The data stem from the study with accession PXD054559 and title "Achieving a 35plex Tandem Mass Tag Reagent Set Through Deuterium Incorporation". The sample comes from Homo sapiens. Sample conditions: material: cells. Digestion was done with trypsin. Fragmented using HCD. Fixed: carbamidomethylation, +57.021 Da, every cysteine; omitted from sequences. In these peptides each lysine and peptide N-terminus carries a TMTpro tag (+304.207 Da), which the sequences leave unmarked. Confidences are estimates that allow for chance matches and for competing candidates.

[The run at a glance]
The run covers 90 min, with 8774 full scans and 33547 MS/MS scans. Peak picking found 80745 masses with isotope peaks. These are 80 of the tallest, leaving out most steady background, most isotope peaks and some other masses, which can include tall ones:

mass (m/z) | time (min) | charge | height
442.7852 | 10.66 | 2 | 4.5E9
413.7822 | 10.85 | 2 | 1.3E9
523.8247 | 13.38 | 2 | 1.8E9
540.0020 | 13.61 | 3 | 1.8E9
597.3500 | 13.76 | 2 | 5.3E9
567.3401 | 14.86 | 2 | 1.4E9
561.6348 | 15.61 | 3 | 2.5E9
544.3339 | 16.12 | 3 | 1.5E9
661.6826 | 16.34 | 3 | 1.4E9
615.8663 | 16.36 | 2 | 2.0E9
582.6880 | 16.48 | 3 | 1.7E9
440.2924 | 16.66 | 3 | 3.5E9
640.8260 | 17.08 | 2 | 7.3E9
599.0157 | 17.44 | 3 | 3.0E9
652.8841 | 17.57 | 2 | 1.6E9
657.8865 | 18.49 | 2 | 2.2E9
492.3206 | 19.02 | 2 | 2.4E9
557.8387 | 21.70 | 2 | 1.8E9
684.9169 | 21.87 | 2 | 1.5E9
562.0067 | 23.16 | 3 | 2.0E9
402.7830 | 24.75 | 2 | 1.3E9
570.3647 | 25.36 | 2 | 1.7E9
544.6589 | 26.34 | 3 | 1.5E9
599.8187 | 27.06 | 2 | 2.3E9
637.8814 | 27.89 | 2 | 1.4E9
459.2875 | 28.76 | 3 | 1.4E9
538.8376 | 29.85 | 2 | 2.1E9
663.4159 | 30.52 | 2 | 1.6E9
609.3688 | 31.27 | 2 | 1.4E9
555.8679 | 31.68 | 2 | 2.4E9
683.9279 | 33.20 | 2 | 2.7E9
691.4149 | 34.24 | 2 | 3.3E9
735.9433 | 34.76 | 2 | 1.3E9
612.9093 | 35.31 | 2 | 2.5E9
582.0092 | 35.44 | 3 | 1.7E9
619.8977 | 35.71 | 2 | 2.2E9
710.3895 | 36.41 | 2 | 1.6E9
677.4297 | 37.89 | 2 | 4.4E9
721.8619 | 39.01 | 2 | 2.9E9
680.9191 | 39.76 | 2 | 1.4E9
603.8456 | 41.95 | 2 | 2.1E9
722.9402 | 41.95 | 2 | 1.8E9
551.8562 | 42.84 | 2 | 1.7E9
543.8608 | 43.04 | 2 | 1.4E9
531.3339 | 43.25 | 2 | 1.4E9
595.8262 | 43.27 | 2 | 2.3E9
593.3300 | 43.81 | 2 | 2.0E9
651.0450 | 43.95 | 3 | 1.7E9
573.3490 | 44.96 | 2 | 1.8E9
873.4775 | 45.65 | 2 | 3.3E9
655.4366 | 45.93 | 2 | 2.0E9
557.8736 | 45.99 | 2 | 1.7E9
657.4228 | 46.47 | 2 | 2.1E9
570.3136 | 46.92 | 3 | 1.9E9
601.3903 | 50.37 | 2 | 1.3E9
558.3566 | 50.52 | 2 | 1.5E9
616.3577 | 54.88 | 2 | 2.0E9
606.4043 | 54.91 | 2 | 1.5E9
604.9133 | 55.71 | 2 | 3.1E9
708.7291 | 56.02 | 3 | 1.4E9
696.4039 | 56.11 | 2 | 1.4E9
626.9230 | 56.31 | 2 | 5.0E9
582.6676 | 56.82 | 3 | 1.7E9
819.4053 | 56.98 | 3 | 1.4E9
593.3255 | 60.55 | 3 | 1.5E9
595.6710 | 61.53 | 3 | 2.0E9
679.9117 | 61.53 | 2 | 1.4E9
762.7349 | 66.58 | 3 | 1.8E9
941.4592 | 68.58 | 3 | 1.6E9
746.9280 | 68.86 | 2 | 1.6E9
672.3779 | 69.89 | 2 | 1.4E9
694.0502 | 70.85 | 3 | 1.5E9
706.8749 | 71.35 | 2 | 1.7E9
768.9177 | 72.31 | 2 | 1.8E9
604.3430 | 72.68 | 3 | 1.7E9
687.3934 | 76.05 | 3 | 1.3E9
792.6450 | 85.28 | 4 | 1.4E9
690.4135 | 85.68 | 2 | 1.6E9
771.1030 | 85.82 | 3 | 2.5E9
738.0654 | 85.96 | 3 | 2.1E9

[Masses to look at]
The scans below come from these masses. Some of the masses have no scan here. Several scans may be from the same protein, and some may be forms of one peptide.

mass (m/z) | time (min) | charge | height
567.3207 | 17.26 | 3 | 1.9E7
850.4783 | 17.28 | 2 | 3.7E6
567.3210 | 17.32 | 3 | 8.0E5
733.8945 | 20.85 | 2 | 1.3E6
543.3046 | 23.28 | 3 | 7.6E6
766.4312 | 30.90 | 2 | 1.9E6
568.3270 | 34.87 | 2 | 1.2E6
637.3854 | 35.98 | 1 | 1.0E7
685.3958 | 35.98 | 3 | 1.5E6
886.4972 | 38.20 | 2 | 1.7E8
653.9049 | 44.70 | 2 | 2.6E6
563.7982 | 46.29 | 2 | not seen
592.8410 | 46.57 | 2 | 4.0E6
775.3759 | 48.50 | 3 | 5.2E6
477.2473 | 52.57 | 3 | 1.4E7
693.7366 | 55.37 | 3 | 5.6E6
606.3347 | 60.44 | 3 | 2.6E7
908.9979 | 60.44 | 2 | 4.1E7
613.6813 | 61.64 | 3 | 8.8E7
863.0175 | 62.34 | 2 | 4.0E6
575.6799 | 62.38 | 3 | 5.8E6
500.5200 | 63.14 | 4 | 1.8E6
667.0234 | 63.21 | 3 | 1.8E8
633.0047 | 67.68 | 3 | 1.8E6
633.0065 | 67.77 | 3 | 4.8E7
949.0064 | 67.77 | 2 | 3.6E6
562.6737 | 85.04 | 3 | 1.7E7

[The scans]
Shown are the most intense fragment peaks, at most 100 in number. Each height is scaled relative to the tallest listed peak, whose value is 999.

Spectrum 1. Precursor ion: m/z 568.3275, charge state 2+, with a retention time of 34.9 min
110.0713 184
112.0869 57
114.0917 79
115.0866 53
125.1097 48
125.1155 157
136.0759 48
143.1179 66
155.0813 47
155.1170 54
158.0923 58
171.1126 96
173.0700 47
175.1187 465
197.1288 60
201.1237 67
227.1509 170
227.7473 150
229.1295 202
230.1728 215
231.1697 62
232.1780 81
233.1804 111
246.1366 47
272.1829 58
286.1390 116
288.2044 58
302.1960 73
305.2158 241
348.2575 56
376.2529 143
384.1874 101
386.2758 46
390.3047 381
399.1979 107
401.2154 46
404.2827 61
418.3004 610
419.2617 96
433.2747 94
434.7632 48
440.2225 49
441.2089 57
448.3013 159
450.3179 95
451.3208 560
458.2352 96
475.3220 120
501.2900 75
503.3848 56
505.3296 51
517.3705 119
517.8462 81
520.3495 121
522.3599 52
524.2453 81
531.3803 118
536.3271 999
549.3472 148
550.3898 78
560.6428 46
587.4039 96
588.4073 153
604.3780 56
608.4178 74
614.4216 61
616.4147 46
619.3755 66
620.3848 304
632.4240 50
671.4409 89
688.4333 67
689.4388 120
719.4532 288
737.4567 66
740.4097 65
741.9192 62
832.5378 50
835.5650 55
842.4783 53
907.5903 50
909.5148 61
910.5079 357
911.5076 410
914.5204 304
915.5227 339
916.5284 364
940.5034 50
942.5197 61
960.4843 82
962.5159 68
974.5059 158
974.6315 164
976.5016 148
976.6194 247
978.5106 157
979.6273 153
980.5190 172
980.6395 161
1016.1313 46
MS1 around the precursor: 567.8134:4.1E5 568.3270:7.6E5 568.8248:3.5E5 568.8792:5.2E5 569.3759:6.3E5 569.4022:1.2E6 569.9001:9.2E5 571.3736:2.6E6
What it could be: unassigned

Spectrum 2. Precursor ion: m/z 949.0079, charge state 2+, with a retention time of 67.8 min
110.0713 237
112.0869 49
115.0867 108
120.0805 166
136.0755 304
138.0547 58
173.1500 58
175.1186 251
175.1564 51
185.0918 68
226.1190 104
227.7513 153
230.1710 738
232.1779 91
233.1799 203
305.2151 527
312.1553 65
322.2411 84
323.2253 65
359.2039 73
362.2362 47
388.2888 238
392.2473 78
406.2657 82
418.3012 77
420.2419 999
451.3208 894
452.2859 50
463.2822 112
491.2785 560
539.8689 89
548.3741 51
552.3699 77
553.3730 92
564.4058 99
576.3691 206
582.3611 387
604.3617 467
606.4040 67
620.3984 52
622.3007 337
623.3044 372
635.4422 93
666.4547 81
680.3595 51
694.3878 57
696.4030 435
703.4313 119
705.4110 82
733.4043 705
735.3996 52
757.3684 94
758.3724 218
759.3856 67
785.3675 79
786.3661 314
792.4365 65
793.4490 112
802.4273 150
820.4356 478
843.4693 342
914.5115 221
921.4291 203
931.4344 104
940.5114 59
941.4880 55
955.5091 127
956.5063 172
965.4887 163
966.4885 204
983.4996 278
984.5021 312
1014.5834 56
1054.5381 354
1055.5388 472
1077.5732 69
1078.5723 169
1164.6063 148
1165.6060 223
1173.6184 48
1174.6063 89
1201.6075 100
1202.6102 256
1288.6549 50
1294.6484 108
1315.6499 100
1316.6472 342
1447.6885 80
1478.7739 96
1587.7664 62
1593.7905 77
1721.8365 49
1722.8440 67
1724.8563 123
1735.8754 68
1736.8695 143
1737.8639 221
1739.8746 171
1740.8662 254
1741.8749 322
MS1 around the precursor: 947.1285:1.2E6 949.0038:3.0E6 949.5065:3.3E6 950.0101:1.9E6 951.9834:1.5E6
What it could be:
#1 N(+0.98)ALESYAFNMK (very high)
Protein: Heat shock 70 kDa protein 1A (HSPA1A, P0DMV8) (or a close relative)
Annotation:
120.0805,Imm-F
136.0755,Imm-Y
305.2151,intact tag
392.2473,a1
420.2419,b1
451.3208,y1
463.2822,a2
491.2785,b2
576.3691,a3
582.3611,y2
604.3617,b3
696.4030,y3
705.4110,a4
733.4043,b4
802.4273,b5-H2O
820.4356,b5
843.4693,y4
914.5115,y5
955.5091,a6
965.4887,b6-H2O
983.4996,b6
984.5021,b6 isotope
1054.5381,b7
1077.5732,y6
1164.6063,y7
1173.6184,a8
1201.6075,b8
1315.6499,b9

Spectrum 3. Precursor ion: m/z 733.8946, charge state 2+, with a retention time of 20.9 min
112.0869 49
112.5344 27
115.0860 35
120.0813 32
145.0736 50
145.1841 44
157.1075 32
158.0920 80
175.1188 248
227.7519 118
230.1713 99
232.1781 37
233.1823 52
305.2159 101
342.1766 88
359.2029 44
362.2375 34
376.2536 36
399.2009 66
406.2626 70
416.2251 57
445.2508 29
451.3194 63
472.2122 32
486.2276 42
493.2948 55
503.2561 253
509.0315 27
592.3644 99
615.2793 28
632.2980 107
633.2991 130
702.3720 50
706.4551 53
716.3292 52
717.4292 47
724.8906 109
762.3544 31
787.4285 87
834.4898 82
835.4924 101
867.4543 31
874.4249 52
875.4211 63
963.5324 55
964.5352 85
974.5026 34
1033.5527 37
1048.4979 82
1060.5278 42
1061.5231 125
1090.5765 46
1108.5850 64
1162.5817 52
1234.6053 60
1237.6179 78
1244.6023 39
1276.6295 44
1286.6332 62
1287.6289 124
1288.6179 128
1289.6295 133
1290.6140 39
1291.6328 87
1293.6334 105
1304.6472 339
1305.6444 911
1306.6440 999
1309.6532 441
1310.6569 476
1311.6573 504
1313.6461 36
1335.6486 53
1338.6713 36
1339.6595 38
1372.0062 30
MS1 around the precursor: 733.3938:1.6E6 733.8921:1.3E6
What it could be:
#1 TSVLEESGPSR with an M+1 precursor (very high)
Protein: Centromere protein C (CENPC, Q03188)
Annotation:
112.0869,Imm-R-NH3
157.1075,y1-H2O
158.0920,y1-NH3
175.1188,y1
305.2159,intact tag
342.1766,y3-NH3
359.2029,y3
399.2009,y4-NH3
406.2626,b1
416.2251,y4
486.2276,y5-NH3
493.2948,b2
503.2561,y5
592.3644,b3
615.2793,y6-NH3
632.2980,y6
633.2991,y6 isotope
834.4898,b5
835.4924,b5 isotope
874.4249,y8
875.4211,y8 isotope
963.5324,b6
964.5352,b6 isotope
1060.5278,y10
1061.5231,y10 isotope

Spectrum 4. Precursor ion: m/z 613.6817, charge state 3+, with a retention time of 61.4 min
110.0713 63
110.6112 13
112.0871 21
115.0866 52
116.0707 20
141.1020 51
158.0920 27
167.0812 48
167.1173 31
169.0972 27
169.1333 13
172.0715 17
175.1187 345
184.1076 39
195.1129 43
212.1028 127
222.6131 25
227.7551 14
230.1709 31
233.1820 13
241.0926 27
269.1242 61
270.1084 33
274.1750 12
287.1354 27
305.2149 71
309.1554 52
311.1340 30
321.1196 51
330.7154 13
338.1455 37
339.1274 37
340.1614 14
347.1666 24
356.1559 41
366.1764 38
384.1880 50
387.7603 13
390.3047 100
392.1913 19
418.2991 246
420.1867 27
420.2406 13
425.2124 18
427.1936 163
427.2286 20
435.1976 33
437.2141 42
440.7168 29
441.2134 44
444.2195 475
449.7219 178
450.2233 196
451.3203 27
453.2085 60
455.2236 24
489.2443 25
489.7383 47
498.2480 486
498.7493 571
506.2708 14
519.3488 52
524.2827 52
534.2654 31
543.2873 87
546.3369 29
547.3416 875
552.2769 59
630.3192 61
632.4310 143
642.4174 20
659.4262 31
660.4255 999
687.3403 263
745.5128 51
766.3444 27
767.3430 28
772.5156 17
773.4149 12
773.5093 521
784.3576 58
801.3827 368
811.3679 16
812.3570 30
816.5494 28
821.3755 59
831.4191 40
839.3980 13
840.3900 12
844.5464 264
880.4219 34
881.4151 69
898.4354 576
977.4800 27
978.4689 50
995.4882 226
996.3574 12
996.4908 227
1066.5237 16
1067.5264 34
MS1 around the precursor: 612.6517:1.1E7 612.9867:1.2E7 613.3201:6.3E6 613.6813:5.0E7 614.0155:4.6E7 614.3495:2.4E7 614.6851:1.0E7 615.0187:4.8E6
What it could be:
#1 IEILAPPNGSVPGDR (very high)
Protein: Aminoacyl tRNA synthase complex-interacting multifunctional protein 1 (AIMP1, Q12904)
Annotation:
112.0871,Imm-R-NH3
141.1020,AP-CO internal
158.0920,y1-NH3
167.1173,PP-CO internal
169.0972,AP internal
172.0715,NG internal
175.1187,y1
184.1076,PN-CO internal
195.1129,PP internal
212.1028,PN internal
222.6131,y4^2+
269.1242,PNG internal
270.1084,PGD internal
305.2149,intact tag
309.1554,PPN internal
347.1666,y3
356.1559,PNGS internal
366.1764,PPNG internal
390.3047,a1
392.1913,y8-H2O^2+
418.2991,b1
427.1936,y4-NH3
440.7168,y9-H2O^2+
444.2195,y4
449.7219,y9^2+
450.2233,y9^2+ isotope
453.2085,PPNGS internal
455.2236,PNGSV internal
489.2443,y10-H2O^2+
489.7383,y10-NH3^2+
498.2480,y10^2+
498.7493,y10^2+ isotope
519.3488,a2
543.2873,y5
547.3416,b2
552.2769,PPNGSV internal
630.3192,y6
632.4310,a3
642.4174,b3-H2O
660.4255,b3
687.3403,y7
745.5128,a4
773.5093,b4
784.3576,y8-NH3
801.3827,y8
816.5494,a5
844.5464,b5
880.4219,y9-H2O
881.4151,y9-NH3
898.4354,y9
977.4800,y10-H2O
978.4689,y10-NH3
995.4882,y10
996.4908,y10 isotope
1066.5237,y11

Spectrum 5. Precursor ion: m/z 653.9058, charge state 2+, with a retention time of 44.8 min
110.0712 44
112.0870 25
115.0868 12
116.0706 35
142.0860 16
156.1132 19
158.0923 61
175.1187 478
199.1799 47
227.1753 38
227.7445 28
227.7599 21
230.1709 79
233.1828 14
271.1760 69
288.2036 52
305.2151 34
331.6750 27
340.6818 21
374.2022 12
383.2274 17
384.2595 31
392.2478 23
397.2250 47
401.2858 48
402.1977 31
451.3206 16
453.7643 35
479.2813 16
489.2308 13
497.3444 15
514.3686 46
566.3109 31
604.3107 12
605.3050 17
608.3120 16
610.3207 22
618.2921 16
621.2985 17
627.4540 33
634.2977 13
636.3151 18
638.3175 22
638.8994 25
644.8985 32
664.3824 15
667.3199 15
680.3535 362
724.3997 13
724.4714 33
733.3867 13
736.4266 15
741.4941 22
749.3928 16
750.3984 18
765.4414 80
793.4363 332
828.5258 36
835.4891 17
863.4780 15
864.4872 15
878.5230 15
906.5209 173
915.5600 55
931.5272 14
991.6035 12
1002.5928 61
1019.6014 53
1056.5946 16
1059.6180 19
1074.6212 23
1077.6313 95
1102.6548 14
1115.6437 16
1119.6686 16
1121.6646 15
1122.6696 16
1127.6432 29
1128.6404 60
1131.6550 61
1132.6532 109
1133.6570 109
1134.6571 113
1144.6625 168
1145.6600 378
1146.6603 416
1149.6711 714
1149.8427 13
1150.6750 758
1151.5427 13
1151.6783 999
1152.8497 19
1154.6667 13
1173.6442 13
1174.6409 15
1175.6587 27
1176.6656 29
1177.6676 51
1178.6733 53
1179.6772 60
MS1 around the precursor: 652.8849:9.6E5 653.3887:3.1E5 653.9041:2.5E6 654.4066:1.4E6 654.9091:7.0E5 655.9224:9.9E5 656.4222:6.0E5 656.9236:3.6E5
What it could be:
#1 SSSNIILLR (very high)
Protein: Centlein (CNTLN, Q9NXG0)
Annotation:
112.0870,Imm-R-NH3
158.0923,y1-NH3
175.1187,y1
271.1760,y2-NH3
288.2036,y2
305.2151,intact tag
384.2595,y3-NH3
392.2478,b1
401.2858,y3
402.1977,SSNI internal
479.2813,b2
497.3444,y4-NH3
514.3686,y4
566.3109,b3
627.4540,y5
644.8985,p-H2O^2+
680.3535,b4
724.4714,y6-NH3
741.4941,y6
765.4414,a5
793.4363,b5
828.5258,y7
878.5230,a6
906.5209,b6
915.5600,y8
991.6035,a7
1019.6014,b7

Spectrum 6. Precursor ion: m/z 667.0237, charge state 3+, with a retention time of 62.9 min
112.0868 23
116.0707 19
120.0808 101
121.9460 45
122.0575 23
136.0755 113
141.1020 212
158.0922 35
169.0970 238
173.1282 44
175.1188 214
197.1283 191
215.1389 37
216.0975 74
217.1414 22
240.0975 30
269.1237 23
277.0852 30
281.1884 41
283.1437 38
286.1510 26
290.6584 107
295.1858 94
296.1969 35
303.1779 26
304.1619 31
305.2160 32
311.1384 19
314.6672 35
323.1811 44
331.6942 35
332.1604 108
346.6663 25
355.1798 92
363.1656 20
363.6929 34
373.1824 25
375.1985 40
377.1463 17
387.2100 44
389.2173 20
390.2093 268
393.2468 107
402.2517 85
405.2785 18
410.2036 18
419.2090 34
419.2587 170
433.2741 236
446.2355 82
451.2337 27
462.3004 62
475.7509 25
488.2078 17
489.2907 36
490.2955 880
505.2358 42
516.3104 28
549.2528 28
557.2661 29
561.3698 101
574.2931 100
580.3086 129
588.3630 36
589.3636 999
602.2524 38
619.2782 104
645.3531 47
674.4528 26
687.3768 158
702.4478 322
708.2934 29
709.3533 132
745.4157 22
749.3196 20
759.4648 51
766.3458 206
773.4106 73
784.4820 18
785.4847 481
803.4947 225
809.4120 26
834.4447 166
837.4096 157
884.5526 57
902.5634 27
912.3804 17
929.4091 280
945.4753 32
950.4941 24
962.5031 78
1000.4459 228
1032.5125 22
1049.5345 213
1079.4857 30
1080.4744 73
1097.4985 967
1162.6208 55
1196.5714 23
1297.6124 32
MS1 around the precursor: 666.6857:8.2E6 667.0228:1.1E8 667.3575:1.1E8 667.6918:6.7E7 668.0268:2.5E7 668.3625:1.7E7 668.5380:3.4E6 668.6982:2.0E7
What it could be:
#1 NAVITVPAYFNDSQR (very high)
Protein: Heat shock 70 kDa protein 1A (HSPA1A, P0DMV8) (or a close relative)
Annotation:
112.0868,Imm-R-NH3
120.0808,Imm-F
136.0755,Imm-Y
141.1020,PA-CO internal
158.0922,y1-NH3
169.0970,PA internal
175.1188,y1
197.1283,VP internal
215.1389,IT internal
216.0975,SQ internal
283.1437,YF-CO internal
286.1510,y2-NH3
303.1779,y2
305.2160,intact tag
311.1384,YF internal
332.1604,PAY internal
373.1824,y3-NH3
377.1463,FND internal
390.2093,y3
419.2587,b1
462.3004,a2
488.2078,y4-NH3
490.2955,b2
505.2358,y4
549.2528,y9^2+
561.3698,a3
589.3636,b3
602.2524,y5-NH3
619.2782,y5
674.4528,a4
702.4478,b4
708.2934,PAYFND internal
749.3196,y6-NH3
766.3458,y6
785.4847,b5-H2O
803.4947,b5
884.5526,b6-H2O
902.5634,b6
912.3804,y7-NH3
929.4091,y7
1000.4459,y8
1079.4857,y9-H2O
1080.4744,y9-NH3
1097.4985,y9
1196.5714,y10
1297.6124,y11

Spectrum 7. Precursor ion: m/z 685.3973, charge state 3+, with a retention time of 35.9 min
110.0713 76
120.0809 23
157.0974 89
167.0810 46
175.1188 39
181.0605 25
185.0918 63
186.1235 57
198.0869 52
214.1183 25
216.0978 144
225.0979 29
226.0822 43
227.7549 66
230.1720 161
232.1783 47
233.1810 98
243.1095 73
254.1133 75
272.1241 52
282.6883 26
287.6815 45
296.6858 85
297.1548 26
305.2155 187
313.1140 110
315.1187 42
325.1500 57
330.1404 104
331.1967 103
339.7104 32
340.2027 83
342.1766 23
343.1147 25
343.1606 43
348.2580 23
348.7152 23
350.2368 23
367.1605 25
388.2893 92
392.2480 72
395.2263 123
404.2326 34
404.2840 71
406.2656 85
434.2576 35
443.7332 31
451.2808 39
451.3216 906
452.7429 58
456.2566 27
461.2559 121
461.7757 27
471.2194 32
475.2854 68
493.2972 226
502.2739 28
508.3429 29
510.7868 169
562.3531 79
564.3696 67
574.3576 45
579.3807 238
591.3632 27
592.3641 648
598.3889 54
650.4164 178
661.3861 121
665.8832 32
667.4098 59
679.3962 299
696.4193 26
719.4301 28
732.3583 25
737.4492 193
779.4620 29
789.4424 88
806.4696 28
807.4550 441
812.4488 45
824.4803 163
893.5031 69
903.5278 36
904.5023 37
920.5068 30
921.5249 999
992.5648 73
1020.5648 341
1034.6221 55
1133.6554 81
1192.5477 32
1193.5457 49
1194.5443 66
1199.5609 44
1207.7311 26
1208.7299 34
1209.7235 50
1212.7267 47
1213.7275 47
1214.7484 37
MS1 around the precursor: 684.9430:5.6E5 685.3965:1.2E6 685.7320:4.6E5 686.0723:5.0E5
What it could be:
#1 TSVSQNVIPSSAQK (very high)
Protein: Centromere protein C (CENPC, Q03188)
Annotation:
157.0974,PS-CO internal
167.0810,PS-H2O internal
185.0918,PS internal
186.1235,NV-CO internal
198.0869,SQ-H2O internal
214.1183,NV internal
216.0978,SQ internal
243.1095,QN internal
254.1133,PSS-H2O internal
272.1241,PSS internal
305.2155,intact tag
330.1404,SQN internal
342.1766,QNV internal
343.1606,PSSA internal
404.2326,y5-NH3^2+
406.2656,b1
451.3216,y1
471.2194,PSSAQ internal
475.2854,b2-H2O
493.2972,b2
562.3531,y2-NH3
564.3696,a3
574.3576,b3-H2O
579.3807,y2
592.3641,b3
650.4164,y3
661.3861,b4-H2O
679.3962,b4
737.4492,y4
779.4620,a5
789.4424,b5-H2O
806.4696,y5-H2O
807.4550,b5
824.4803,y5
903.5278,y6-H2O
904.5023,y6-NH3
921.5249,y6
1020.5648,b7
1034.6221,y7
1133.6554,b8

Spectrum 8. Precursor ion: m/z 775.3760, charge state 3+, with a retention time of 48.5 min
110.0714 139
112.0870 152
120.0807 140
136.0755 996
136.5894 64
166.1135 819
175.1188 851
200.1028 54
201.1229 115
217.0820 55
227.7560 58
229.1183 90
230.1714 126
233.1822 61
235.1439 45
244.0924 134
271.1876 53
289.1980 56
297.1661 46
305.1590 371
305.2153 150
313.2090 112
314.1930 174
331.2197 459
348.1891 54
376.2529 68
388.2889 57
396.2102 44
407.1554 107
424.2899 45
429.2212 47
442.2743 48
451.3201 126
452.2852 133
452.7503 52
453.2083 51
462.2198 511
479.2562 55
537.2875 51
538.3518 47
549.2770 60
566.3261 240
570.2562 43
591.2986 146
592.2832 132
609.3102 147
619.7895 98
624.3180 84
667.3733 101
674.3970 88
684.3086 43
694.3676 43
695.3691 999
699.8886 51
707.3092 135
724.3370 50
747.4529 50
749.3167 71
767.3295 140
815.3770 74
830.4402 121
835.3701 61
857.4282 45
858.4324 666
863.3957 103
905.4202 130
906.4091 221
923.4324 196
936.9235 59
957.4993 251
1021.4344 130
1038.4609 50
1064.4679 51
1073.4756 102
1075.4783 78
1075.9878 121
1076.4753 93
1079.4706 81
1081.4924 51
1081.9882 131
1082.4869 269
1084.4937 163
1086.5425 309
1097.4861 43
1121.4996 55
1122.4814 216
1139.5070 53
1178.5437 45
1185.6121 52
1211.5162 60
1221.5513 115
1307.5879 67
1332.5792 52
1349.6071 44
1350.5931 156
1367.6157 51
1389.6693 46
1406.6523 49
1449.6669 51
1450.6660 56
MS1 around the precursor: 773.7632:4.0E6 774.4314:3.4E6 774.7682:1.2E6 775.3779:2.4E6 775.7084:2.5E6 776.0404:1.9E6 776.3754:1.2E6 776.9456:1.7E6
What it could be:
#1 FNEYVEVTDAQDYDRR (very high)
Protein: Phosphatase and actin regulator 4 (PHACTR4, Q8IZ21)
Annotation:
112.0870,Imm-R-NH3
120.0807,Imm-F
136.0755,Imm-Y
166.1135,y2^2+
175.1188,y1
200.1028,AQ internal
201.1229,VT internal
217.0820,TD internal
229.1183,VE internal
244.0924,NE internal
305.1590,y4^2+
305.2153,intact tag
313.2090,y2-H2O
314.1930,y2-NH3
331.2197,y2
407.1554,NEY internal
424.2899,a1
429.2212,y3-NH3
452.2852,b1
462.2198,y7^2+
566.3261,b2
570.2562,y9^2+
591.2986,y4-H2O
592.2832,y4-NH3
609.3102,y4
619.7895,y10^2+
667.3733,a3
684.3086,y11^2+
695.3691,b3
707.3092,y5-NH3
724.3370,y5
815.3770,y13^2+
830.4402,a4
835.3701,y6-NH3
858.4324,b4
905.4202,y7-H2O
906.4091,y7-NH3
923.4324,y7
936.9235,y15^2+
957.4993,b5
1021.4344,y8-NH3
1038.4609,y8
1086.5425,b6
1121.4996,y9-H2O
1122.4814,y9-NH3
1139.5070,y9
1185.6121,b7
1221.5513,y10-NH3
1349.6071,y11-H2O
1350.5931,y11-NH3
1367.6157,y11
1449.6669,y12-NH3
1450.6660,y12-NH3 isotope

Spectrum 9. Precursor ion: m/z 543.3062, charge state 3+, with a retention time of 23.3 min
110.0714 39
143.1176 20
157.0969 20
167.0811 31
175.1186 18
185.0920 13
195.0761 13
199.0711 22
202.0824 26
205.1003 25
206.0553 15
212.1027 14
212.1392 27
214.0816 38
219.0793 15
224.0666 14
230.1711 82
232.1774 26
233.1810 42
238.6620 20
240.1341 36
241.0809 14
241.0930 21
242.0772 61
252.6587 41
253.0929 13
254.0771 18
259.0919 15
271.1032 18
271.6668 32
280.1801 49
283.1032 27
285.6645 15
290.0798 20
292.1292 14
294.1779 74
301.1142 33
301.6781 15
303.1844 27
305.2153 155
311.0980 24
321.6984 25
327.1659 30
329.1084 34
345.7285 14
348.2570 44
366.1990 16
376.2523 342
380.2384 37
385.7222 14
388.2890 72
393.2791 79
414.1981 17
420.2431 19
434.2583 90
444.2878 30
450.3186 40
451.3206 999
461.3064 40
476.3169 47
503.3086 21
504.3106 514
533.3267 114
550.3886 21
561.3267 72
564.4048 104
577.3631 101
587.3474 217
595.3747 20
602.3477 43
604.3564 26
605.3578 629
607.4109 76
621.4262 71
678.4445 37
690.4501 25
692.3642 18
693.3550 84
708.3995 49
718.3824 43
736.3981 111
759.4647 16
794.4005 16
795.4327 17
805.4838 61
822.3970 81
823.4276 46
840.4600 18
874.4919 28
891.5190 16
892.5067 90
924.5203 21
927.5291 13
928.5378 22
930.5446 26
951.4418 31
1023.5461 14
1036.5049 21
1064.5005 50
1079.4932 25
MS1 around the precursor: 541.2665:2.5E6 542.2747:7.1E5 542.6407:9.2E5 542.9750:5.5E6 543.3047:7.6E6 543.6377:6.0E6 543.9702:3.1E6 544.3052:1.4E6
What it could be:
#1 AQTMSN(-17.03)SGIK (moderate)
Protein: Aminoacyl tRNA synthase complex-interacting multifunctional protein 1 (AIMP1, Q12904), if the peptide is right
Annotation:
219.0793,MS internal
224.0666,N(-17.03)SG-H2O internal
242.0772,N(-17.03)SG internal
305.2153,intact tag
329.1084,SN(-17.03)SG internal
345.7285,y4-H2O^2+
348.2570,a1
376.2523,b1
451.3206,y1
476.3169,a2
504.3106,b2
564.4048,y2
577.3631,a3
587.3474,b3-H2O
605.3578,b3
621.4262,y3
690.4501,y4-H2O
708.3995,a4
718.3824,b4-H2O
736.3981,b4
795.4327,a5
823.4276,b5
874.4919,y6-H2O
892.5067,y6
1023.5461,y7
1036.5049,a8
1064.5005,b8

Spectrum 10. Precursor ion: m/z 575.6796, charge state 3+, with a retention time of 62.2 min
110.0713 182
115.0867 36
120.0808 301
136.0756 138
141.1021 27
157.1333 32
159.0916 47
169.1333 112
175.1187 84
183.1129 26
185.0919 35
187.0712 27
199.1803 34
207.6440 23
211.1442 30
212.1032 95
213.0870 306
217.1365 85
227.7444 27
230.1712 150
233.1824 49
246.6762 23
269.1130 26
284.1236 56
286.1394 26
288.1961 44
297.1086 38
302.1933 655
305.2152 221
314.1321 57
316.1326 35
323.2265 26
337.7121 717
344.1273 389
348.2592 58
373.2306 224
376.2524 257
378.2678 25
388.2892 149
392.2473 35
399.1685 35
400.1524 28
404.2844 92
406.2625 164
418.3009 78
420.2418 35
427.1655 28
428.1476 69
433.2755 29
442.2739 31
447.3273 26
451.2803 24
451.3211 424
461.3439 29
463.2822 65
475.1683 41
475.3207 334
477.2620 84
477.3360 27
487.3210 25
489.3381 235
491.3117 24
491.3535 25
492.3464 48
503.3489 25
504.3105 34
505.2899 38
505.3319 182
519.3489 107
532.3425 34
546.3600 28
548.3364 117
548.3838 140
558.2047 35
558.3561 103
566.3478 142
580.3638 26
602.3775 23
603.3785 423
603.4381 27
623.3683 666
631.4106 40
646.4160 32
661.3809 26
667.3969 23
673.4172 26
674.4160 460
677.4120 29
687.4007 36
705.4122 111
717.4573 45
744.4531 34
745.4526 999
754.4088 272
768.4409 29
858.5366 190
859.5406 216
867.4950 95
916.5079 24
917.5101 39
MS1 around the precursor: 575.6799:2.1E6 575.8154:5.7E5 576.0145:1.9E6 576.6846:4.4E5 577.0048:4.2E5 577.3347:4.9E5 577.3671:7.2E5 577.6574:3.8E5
What it could be:
#1 AVQAAILMGDK (very high)
Protein: Heat shock 70 kDa protein 1A (HSPA1A, P0DMV8) (or a close relative)
Annotation:
305.2152,intact tag
348.2592,a1
376.2524,b1
447.3273,a2
451.3211,y1
475.3207,b2
548.3364,y2-H2O
566.3478,y2
603.3785,b3
623.3683,y3
674.4160,b4
717.4573,a5
745.4526,b5
754.4088,y4
858.5366,b6
867.4950,y5

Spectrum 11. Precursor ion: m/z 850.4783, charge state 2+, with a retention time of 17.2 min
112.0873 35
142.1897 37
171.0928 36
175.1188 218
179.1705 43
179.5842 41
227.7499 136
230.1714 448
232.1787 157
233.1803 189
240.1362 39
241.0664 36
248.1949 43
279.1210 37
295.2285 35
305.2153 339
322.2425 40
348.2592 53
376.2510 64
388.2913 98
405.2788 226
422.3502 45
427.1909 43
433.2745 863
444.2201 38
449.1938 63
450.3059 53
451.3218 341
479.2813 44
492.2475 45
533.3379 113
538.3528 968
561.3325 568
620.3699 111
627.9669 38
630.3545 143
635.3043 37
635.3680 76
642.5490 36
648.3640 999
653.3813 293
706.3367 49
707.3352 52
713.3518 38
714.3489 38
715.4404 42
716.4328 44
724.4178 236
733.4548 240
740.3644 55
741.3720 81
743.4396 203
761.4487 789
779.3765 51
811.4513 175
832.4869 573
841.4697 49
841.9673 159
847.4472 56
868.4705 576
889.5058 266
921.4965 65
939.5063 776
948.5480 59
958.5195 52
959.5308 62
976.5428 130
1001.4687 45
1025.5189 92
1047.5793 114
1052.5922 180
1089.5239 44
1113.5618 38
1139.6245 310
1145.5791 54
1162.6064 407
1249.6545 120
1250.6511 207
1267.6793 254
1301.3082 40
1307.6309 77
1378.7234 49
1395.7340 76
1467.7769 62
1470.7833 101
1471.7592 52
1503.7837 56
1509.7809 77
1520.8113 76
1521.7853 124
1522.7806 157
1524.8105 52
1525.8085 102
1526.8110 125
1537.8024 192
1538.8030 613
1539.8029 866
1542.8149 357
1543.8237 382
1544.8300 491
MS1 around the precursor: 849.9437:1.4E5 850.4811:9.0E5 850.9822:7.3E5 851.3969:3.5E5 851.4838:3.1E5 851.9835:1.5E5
What it could be:
#1 QQSIAGSADSK (very high)
Protein: Aminoacyl tRNA synthase complex-interacting multifunctional protein 1 (AIMP1, Q12904)
Annotation:
305.2153,intact tag
405.2788,a1
433.2745,b1
451.3218,y1
533.3379,a2
538.3528,y2
561.3325,b2
620.3699,a3
630.3545,b3-H2O
635.3680,y3-H2O
648.3640,b3
653.3813,y3
724.4178,y4
733.4548,a4
743.4396,b4-H2O
761.4487,b4
811.4513,y5
832.4869,b5
841.4697,p-H2O^2+
841.9673,p-NH3^2+
868.4705,y6
889.5058,b6
921.4965,y7-H2O
939.5063,y7
948.5480,a7
976.5428,b7
1047.5793,b8
1052.5922,y8
1139.6245,y9
1145.5791,b9-NH3
1162.6064,b9
1250.6511,y10-NH3
1267.6793,y10

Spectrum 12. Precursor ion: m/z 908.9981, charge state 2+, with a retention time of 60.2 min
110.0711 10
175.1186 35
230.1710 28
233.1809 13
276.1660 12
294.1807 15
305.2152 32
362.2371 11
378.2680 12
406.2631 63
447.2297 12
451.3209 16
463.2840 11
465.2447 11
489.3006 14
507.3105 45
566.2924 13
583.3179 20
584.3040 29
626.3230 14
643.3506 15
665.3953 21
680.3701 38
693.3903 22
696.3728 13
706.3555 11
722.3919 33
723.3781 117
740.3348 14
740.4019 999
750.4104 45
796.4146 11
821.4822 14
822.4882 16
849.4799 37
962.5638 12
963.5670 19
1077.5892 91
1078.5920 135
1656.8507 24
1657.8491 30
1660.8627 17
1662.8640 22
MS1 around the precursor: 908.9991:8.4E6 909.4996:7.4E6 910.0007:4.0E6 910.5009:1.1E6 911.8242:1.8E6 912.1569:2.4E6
What it could be:
#1 TTWGVLDPPVGNTR (very high)
Protein: Serine/threonine-protein phosphatase 6 regulatory subunit 3 (PPP6R3, Q5H9R7)
Annotation:
175.1186,y1
276.1660,y2
294.1807,PPV internal
305.2152,intact tag
378.2680,a1
406.2631,b1
447.2297,y4
465.2447,PPVGN internal
489.3006,b2-H2O
507.3105,b2
566.2924,PPVGNT internal
626.3230,y6-NH3
643.3506,y6
665.3953,a3
693.3903,b3
722.3919,y7-H2O
723.3781,y7-NH3
740.4019,y7
750.4104,b4
821.4822,a5
849.4799,b5
962.5638,b6
1077.5892,b7

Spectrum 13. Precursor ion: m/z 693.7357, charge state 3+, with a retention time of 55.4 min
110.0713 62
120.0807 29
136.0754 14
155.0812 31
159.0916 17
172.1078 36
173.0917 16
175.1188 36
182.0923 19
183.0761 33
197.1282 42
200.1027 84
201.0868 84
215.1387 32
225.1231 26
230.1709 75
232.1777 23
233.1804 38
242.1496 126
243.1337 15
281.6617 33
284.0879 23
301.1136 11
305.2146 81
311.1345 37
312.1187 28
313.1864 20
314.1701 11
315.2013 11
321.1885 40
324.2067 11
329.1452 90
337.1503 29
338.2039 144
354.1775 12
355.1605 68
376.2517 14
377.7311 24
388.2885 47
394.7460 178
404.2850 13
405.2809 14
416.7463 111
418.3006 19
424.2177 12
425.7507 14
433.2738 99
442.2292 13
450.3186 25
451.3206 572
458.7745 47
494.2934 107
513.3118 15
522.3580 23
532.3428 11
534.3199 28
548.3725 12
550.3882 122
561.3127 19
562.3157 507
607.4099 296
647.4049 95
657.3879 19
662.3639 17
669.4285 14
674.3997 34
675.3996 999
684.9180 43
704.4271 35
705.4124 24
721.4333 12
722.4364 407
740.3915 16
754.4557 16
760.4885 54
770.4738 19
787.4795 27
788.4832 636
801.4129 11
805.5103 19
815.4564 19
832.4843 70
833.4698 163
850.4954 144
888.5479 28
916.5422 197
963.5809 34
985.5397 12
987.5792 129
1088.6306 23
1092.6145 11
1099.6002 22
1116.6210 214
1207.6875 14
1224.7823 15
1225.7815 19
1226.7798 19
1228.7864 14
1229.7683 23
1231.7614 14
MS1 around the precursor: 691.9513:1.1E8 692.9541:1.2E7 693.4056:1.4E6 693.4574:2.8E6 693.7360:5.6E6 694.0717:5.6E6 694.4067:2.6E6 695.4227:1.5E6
What it could be:
#1 QELIQAEIQN(+0.98)GVK (very high)
Protein: Aminoacyl tRNA synthase complex-interacting multifunctional protein 1 (AIMP1, Q12904)
Annotation:
172.1078,QA-CO internal
173.0917,AE-CO internal
183.0761,AE-H2O internal
200.1027,QA internal
201.0868,AE internal
215.1387,EL-CO internal
225.1231,EL-H2O internal
242.1496,IQ internal
243.1337,EL internal
301.1136,QN(+0.98)G internal
305.2146,intact tag
311.1345,QAE-H2O internal
313.1864,IQA internal
314.1701,AEI internal
329.1452,QAE internal
405.2809,a1
425.7507,y5^2+
433.2738,b1
442.2292,IQAE internal
451.3206,y1
534.3199,a2
550.3882,y2
562.3157,b2
607.4099,y3
647.4049,a3
657.3879,b3-H2O
675.3996,b3
704.4271,y4-H2O
705.4124,y4-NH3
722.4364,y4
760.4885,a4
770.4738,b4-H2O
788.4832,b4
815.4564,y12-NH3^2+
833.4698,y5-NH3
850.4954,y5
888.5479,a5
916.5422,b5
963.5809,y6
987.5792,b6
1088.6306,a7
1092.6145,y7
1099.6002,b7-NH3
1116.6210,b7

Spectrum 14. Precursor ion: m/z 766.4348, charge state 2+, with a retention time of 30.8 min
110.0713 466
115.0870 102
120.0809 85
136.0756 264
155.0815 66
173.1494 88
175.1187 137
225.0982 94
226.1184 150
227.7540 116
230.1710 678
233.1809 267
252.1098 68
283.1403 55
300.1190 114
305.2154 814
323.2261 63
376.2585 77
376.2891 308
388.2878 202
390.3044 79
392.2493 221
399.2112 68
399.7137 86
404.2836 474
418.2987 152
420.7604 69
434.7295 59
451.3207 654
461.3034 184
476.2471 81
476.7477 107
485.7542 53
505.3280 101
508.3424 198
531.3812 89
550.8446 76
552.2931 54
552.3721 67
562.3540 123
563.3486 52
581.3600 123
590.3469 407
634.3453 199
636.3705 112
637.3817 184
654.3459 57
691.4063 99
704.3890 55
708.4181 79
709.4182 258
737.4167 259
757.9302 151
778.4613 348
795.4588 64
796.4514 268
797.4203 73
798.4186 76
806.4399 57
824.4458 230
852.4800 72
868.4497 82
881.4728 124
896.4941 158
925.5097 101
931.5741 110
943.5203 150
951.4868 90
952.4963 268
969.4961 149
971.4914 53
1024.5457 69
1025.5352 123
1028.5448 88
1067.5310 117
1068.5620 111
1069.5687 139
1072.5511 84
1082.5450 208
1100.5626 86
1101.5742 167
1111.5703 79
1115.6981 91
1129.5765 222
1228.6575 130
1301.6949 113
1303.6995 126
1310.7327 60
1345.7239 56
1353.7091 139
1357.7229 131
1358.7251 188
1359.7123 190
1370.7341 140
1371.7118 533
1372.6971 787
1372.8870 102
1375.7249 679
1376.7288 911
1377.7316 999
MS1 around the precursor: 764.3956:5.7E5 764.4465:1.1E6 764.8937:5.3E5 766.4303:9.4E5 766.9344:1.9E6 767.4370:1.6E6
What it could be:
#1 SIMTSAEGK (high)
Protein: Centlein (CNTLN, Q9NXG0)
Annotation:
305.2154,intact tag
392.2493,b1
451.3207,y1
505.3280,b2
508.3424,y2
636.3705,b3
637.3817,y3
691.4063,y4-NH3
708.4181,y4
709.4182,a4
737.4167,b4
757.9302,p-NH3^2+
795.4588,y5
796.4514,a5
806.4399,b5-H2O
824.4458,b5
896.4941,y6
1024.5457,b7

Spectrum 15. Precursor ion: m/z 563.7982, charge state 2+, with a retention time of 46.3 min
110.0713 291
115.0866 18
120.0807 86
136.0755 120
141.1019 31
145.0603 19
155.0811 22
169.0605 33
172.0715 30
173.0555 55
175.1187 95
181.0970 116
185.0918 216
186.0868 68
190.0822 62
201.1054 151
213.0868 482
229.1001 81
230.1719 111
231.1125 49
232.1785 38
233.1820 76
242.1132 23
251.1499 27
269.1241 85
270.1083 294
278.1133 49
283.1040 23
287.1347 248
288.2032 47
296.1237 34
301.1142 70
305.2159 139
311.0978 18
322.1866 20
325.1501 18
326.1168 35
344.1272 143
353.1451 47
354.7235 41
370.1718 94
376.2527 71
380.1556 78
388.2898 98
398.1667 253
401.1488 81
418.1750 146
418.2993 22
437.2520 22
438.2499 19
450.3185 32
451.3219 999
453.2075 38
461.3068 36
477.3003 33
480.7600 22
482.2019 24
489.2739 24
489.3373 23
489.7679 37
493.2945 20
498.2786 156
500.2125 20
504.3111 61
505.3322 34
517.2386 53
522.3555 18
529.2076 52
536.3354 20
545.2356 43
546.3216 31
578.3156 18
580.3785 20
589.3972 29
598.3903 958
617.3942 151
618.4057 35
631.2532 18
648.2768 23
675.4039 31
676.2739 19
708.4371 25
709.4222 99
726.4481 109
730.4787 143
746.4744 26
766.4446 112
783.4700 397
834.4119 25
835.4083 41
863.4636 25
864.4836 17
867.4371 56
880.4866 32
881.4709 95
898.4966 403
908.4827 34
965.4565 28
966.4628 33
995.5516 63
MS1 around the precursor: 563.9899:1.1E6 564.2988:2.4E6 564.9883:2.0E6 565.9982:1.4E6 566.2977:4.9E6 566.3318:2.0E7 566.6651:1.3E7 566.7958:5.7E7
What it could be: no confident match

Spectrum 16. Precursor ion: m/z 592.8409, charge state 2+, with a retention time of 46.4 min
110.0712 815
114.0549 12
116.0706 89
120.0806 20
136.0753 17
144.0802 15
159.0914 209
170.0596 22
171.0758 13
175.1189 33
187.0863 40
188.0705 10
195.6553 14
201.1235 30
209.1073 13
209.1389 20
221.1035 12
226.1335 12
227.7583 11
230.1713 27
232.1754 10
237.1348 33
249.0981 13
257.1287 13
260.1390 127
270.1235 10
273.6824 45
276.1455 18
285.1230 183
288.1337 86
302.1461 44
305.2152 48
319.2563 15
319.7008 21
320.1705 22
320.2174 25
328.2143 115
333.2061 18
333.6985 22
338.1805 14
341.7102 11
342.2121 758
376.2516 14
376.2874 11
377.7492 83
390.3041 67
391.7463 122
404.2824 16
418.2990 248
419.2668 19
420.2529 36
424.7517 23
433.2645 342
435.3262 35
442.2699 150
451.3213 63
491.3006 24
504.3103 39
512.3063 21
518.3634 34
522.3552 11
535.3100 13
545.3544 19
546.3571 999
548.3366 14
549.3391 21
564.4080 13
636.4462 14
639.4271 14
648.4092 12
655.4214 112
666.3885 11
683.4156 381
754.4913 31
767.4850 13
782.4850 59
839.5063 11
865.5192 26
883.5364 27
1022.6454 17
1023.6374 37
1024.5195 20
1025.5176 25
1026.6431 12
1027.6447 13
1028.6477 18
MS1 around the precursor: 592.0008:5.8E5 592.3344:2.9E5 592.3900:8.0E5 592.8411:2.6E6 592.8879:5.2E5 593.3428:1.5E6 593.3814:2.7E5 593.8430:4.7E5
What it could be:
#1 IQHVTWP (high)
Protein: Ashwin (C2orf49, Q9BVC5)
Annotation:
110.0712,Imm-H
116.0706,y1
159.0914,Imm-W
201.1235,VT internal
209.1389,HV-CO internal
237.1348,HV internal
260.1390,TW-CO internal
270.1235,TW-H2O internal
288.1337,TW internal
305.2152,intact tag
320.1705,HVT-H2O internal
338.1805,HVT internal
390.3041,a1
391.7463,b4^2+
418.2990,b1
433.2645,b5-H2O^2+
442.2699,b5^2+
518.3634,a2
535.3100,b6^2+
546.3571,b2
655.4214,a3
666.3885,b3-NH3
683.4156,b3
754.4913,a4
782.4850,b4
865.5192,b5-H2O
883.5364,b5

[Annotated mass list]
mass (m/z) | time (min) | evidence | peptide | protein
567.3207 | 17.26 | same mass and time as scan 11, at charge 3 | QQSIAGSADSK | AIMP1
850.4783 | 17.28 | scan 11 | QQSIAGSADSK | AIMP1
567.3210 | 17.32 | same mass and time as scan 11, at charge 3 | QQSIAGSADSK | AIMP1
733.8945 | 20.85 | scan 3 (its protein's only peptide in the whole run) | TSVLEESGPSR with an M+1 precursor | CENPC (rests on one peptide)
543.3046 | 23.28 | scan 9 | AQTMSN(-17.03)SGIK (uncertain) | AIMP1, if the peptide is right
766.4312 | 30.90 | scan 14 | SIMTSAEGK | CNTLN
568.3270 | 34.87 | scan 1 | unknown | -
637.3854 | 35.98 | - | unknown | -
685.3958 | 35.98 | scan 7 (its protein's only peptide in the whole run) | TSVSQNVIPSSAQK | CENPC (rests on one peptide)
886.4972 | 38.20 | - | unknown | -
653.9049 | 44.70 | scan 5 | SSSNIILLR | CNTLN
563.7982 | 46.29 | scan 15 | unknown | -
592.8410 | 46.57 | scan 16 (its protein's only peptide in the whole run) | IQHVTWP | C2orf49 (rests on one peptide)
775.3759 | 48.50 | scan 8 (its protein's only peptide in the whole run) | FNEYVEVTDAQDYDRR | PHACTR4 (rests on one peptide)
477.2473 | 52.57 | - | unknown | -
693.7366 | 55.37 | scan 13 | QELIQAEIQN(+0.98)GVK | AIMP1
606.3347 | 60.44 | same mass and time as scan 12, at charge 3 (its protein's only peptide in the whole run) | TTWGVLDPPVGNTR | PPP6R3 (rests on one peptide)
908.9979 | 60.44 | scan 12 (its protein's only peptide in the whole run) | TTWGVLDPPVGNTR | PPP6R3 (rests on one peptide)
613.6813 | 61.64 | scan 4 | IEILAPPNGSVPGDR | AIMP1
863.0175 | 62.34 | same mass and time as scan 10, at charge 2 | AVQAAILMGDK | HSPA1A (or a close relative)
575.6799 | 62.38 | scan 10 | AVQAAILMGDK | HSPA1A (or a close relative)
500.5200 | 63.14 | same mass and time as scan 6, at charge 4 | NAVITVPAYFNDSQR | HSPA1A (or a close relative)
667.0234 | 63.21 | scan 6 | NAVITVPAYFNDSQR | HSPA1A (or a close relative)
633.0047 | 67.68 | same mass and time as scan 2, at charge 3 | N(+0.98)ALESYAFNMK | HSPA1A (or a close relative)
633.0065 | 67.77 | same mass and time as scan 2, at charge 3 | N(+0.98)ALESYAFNMK | HSPA1A (or a close relative)
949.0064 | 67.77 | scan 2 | N(+0.98)ALESYAFNMK | HSPA1A (or a close relative)
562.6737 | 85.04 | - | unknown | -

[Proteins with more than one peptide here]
- Scans 2, 6 and 10: 3 peptides of Heat shock 70 kDa protein 1A (HSPA1A, P0DMV8). These scans cover residues 141-155, 374-384 and 540-550 of its 641 residues. Each could also come from a close relative.
- Scans 3 and 7: 2 peptides of Centromere protein C (CENPC, Q03188). These scans cover residues 167-180 and 678-688 of its 943 residues.
- Scans 4, 11 and 13: 3 peptides of Aminoacyl tRNA synthase complex-interacting multifunctional protein 1 (AIMP1, Q12904). These scans cover residues 64-76, 138-148 and 236-250 of its 312 residues. Scan 9 may belong here too.
- Scans 5 and 14: 2 peptides of Centlein (CNTLN, Q9NXG0). These scans cover residues 496-504 and 977-985 of its 1405 residues.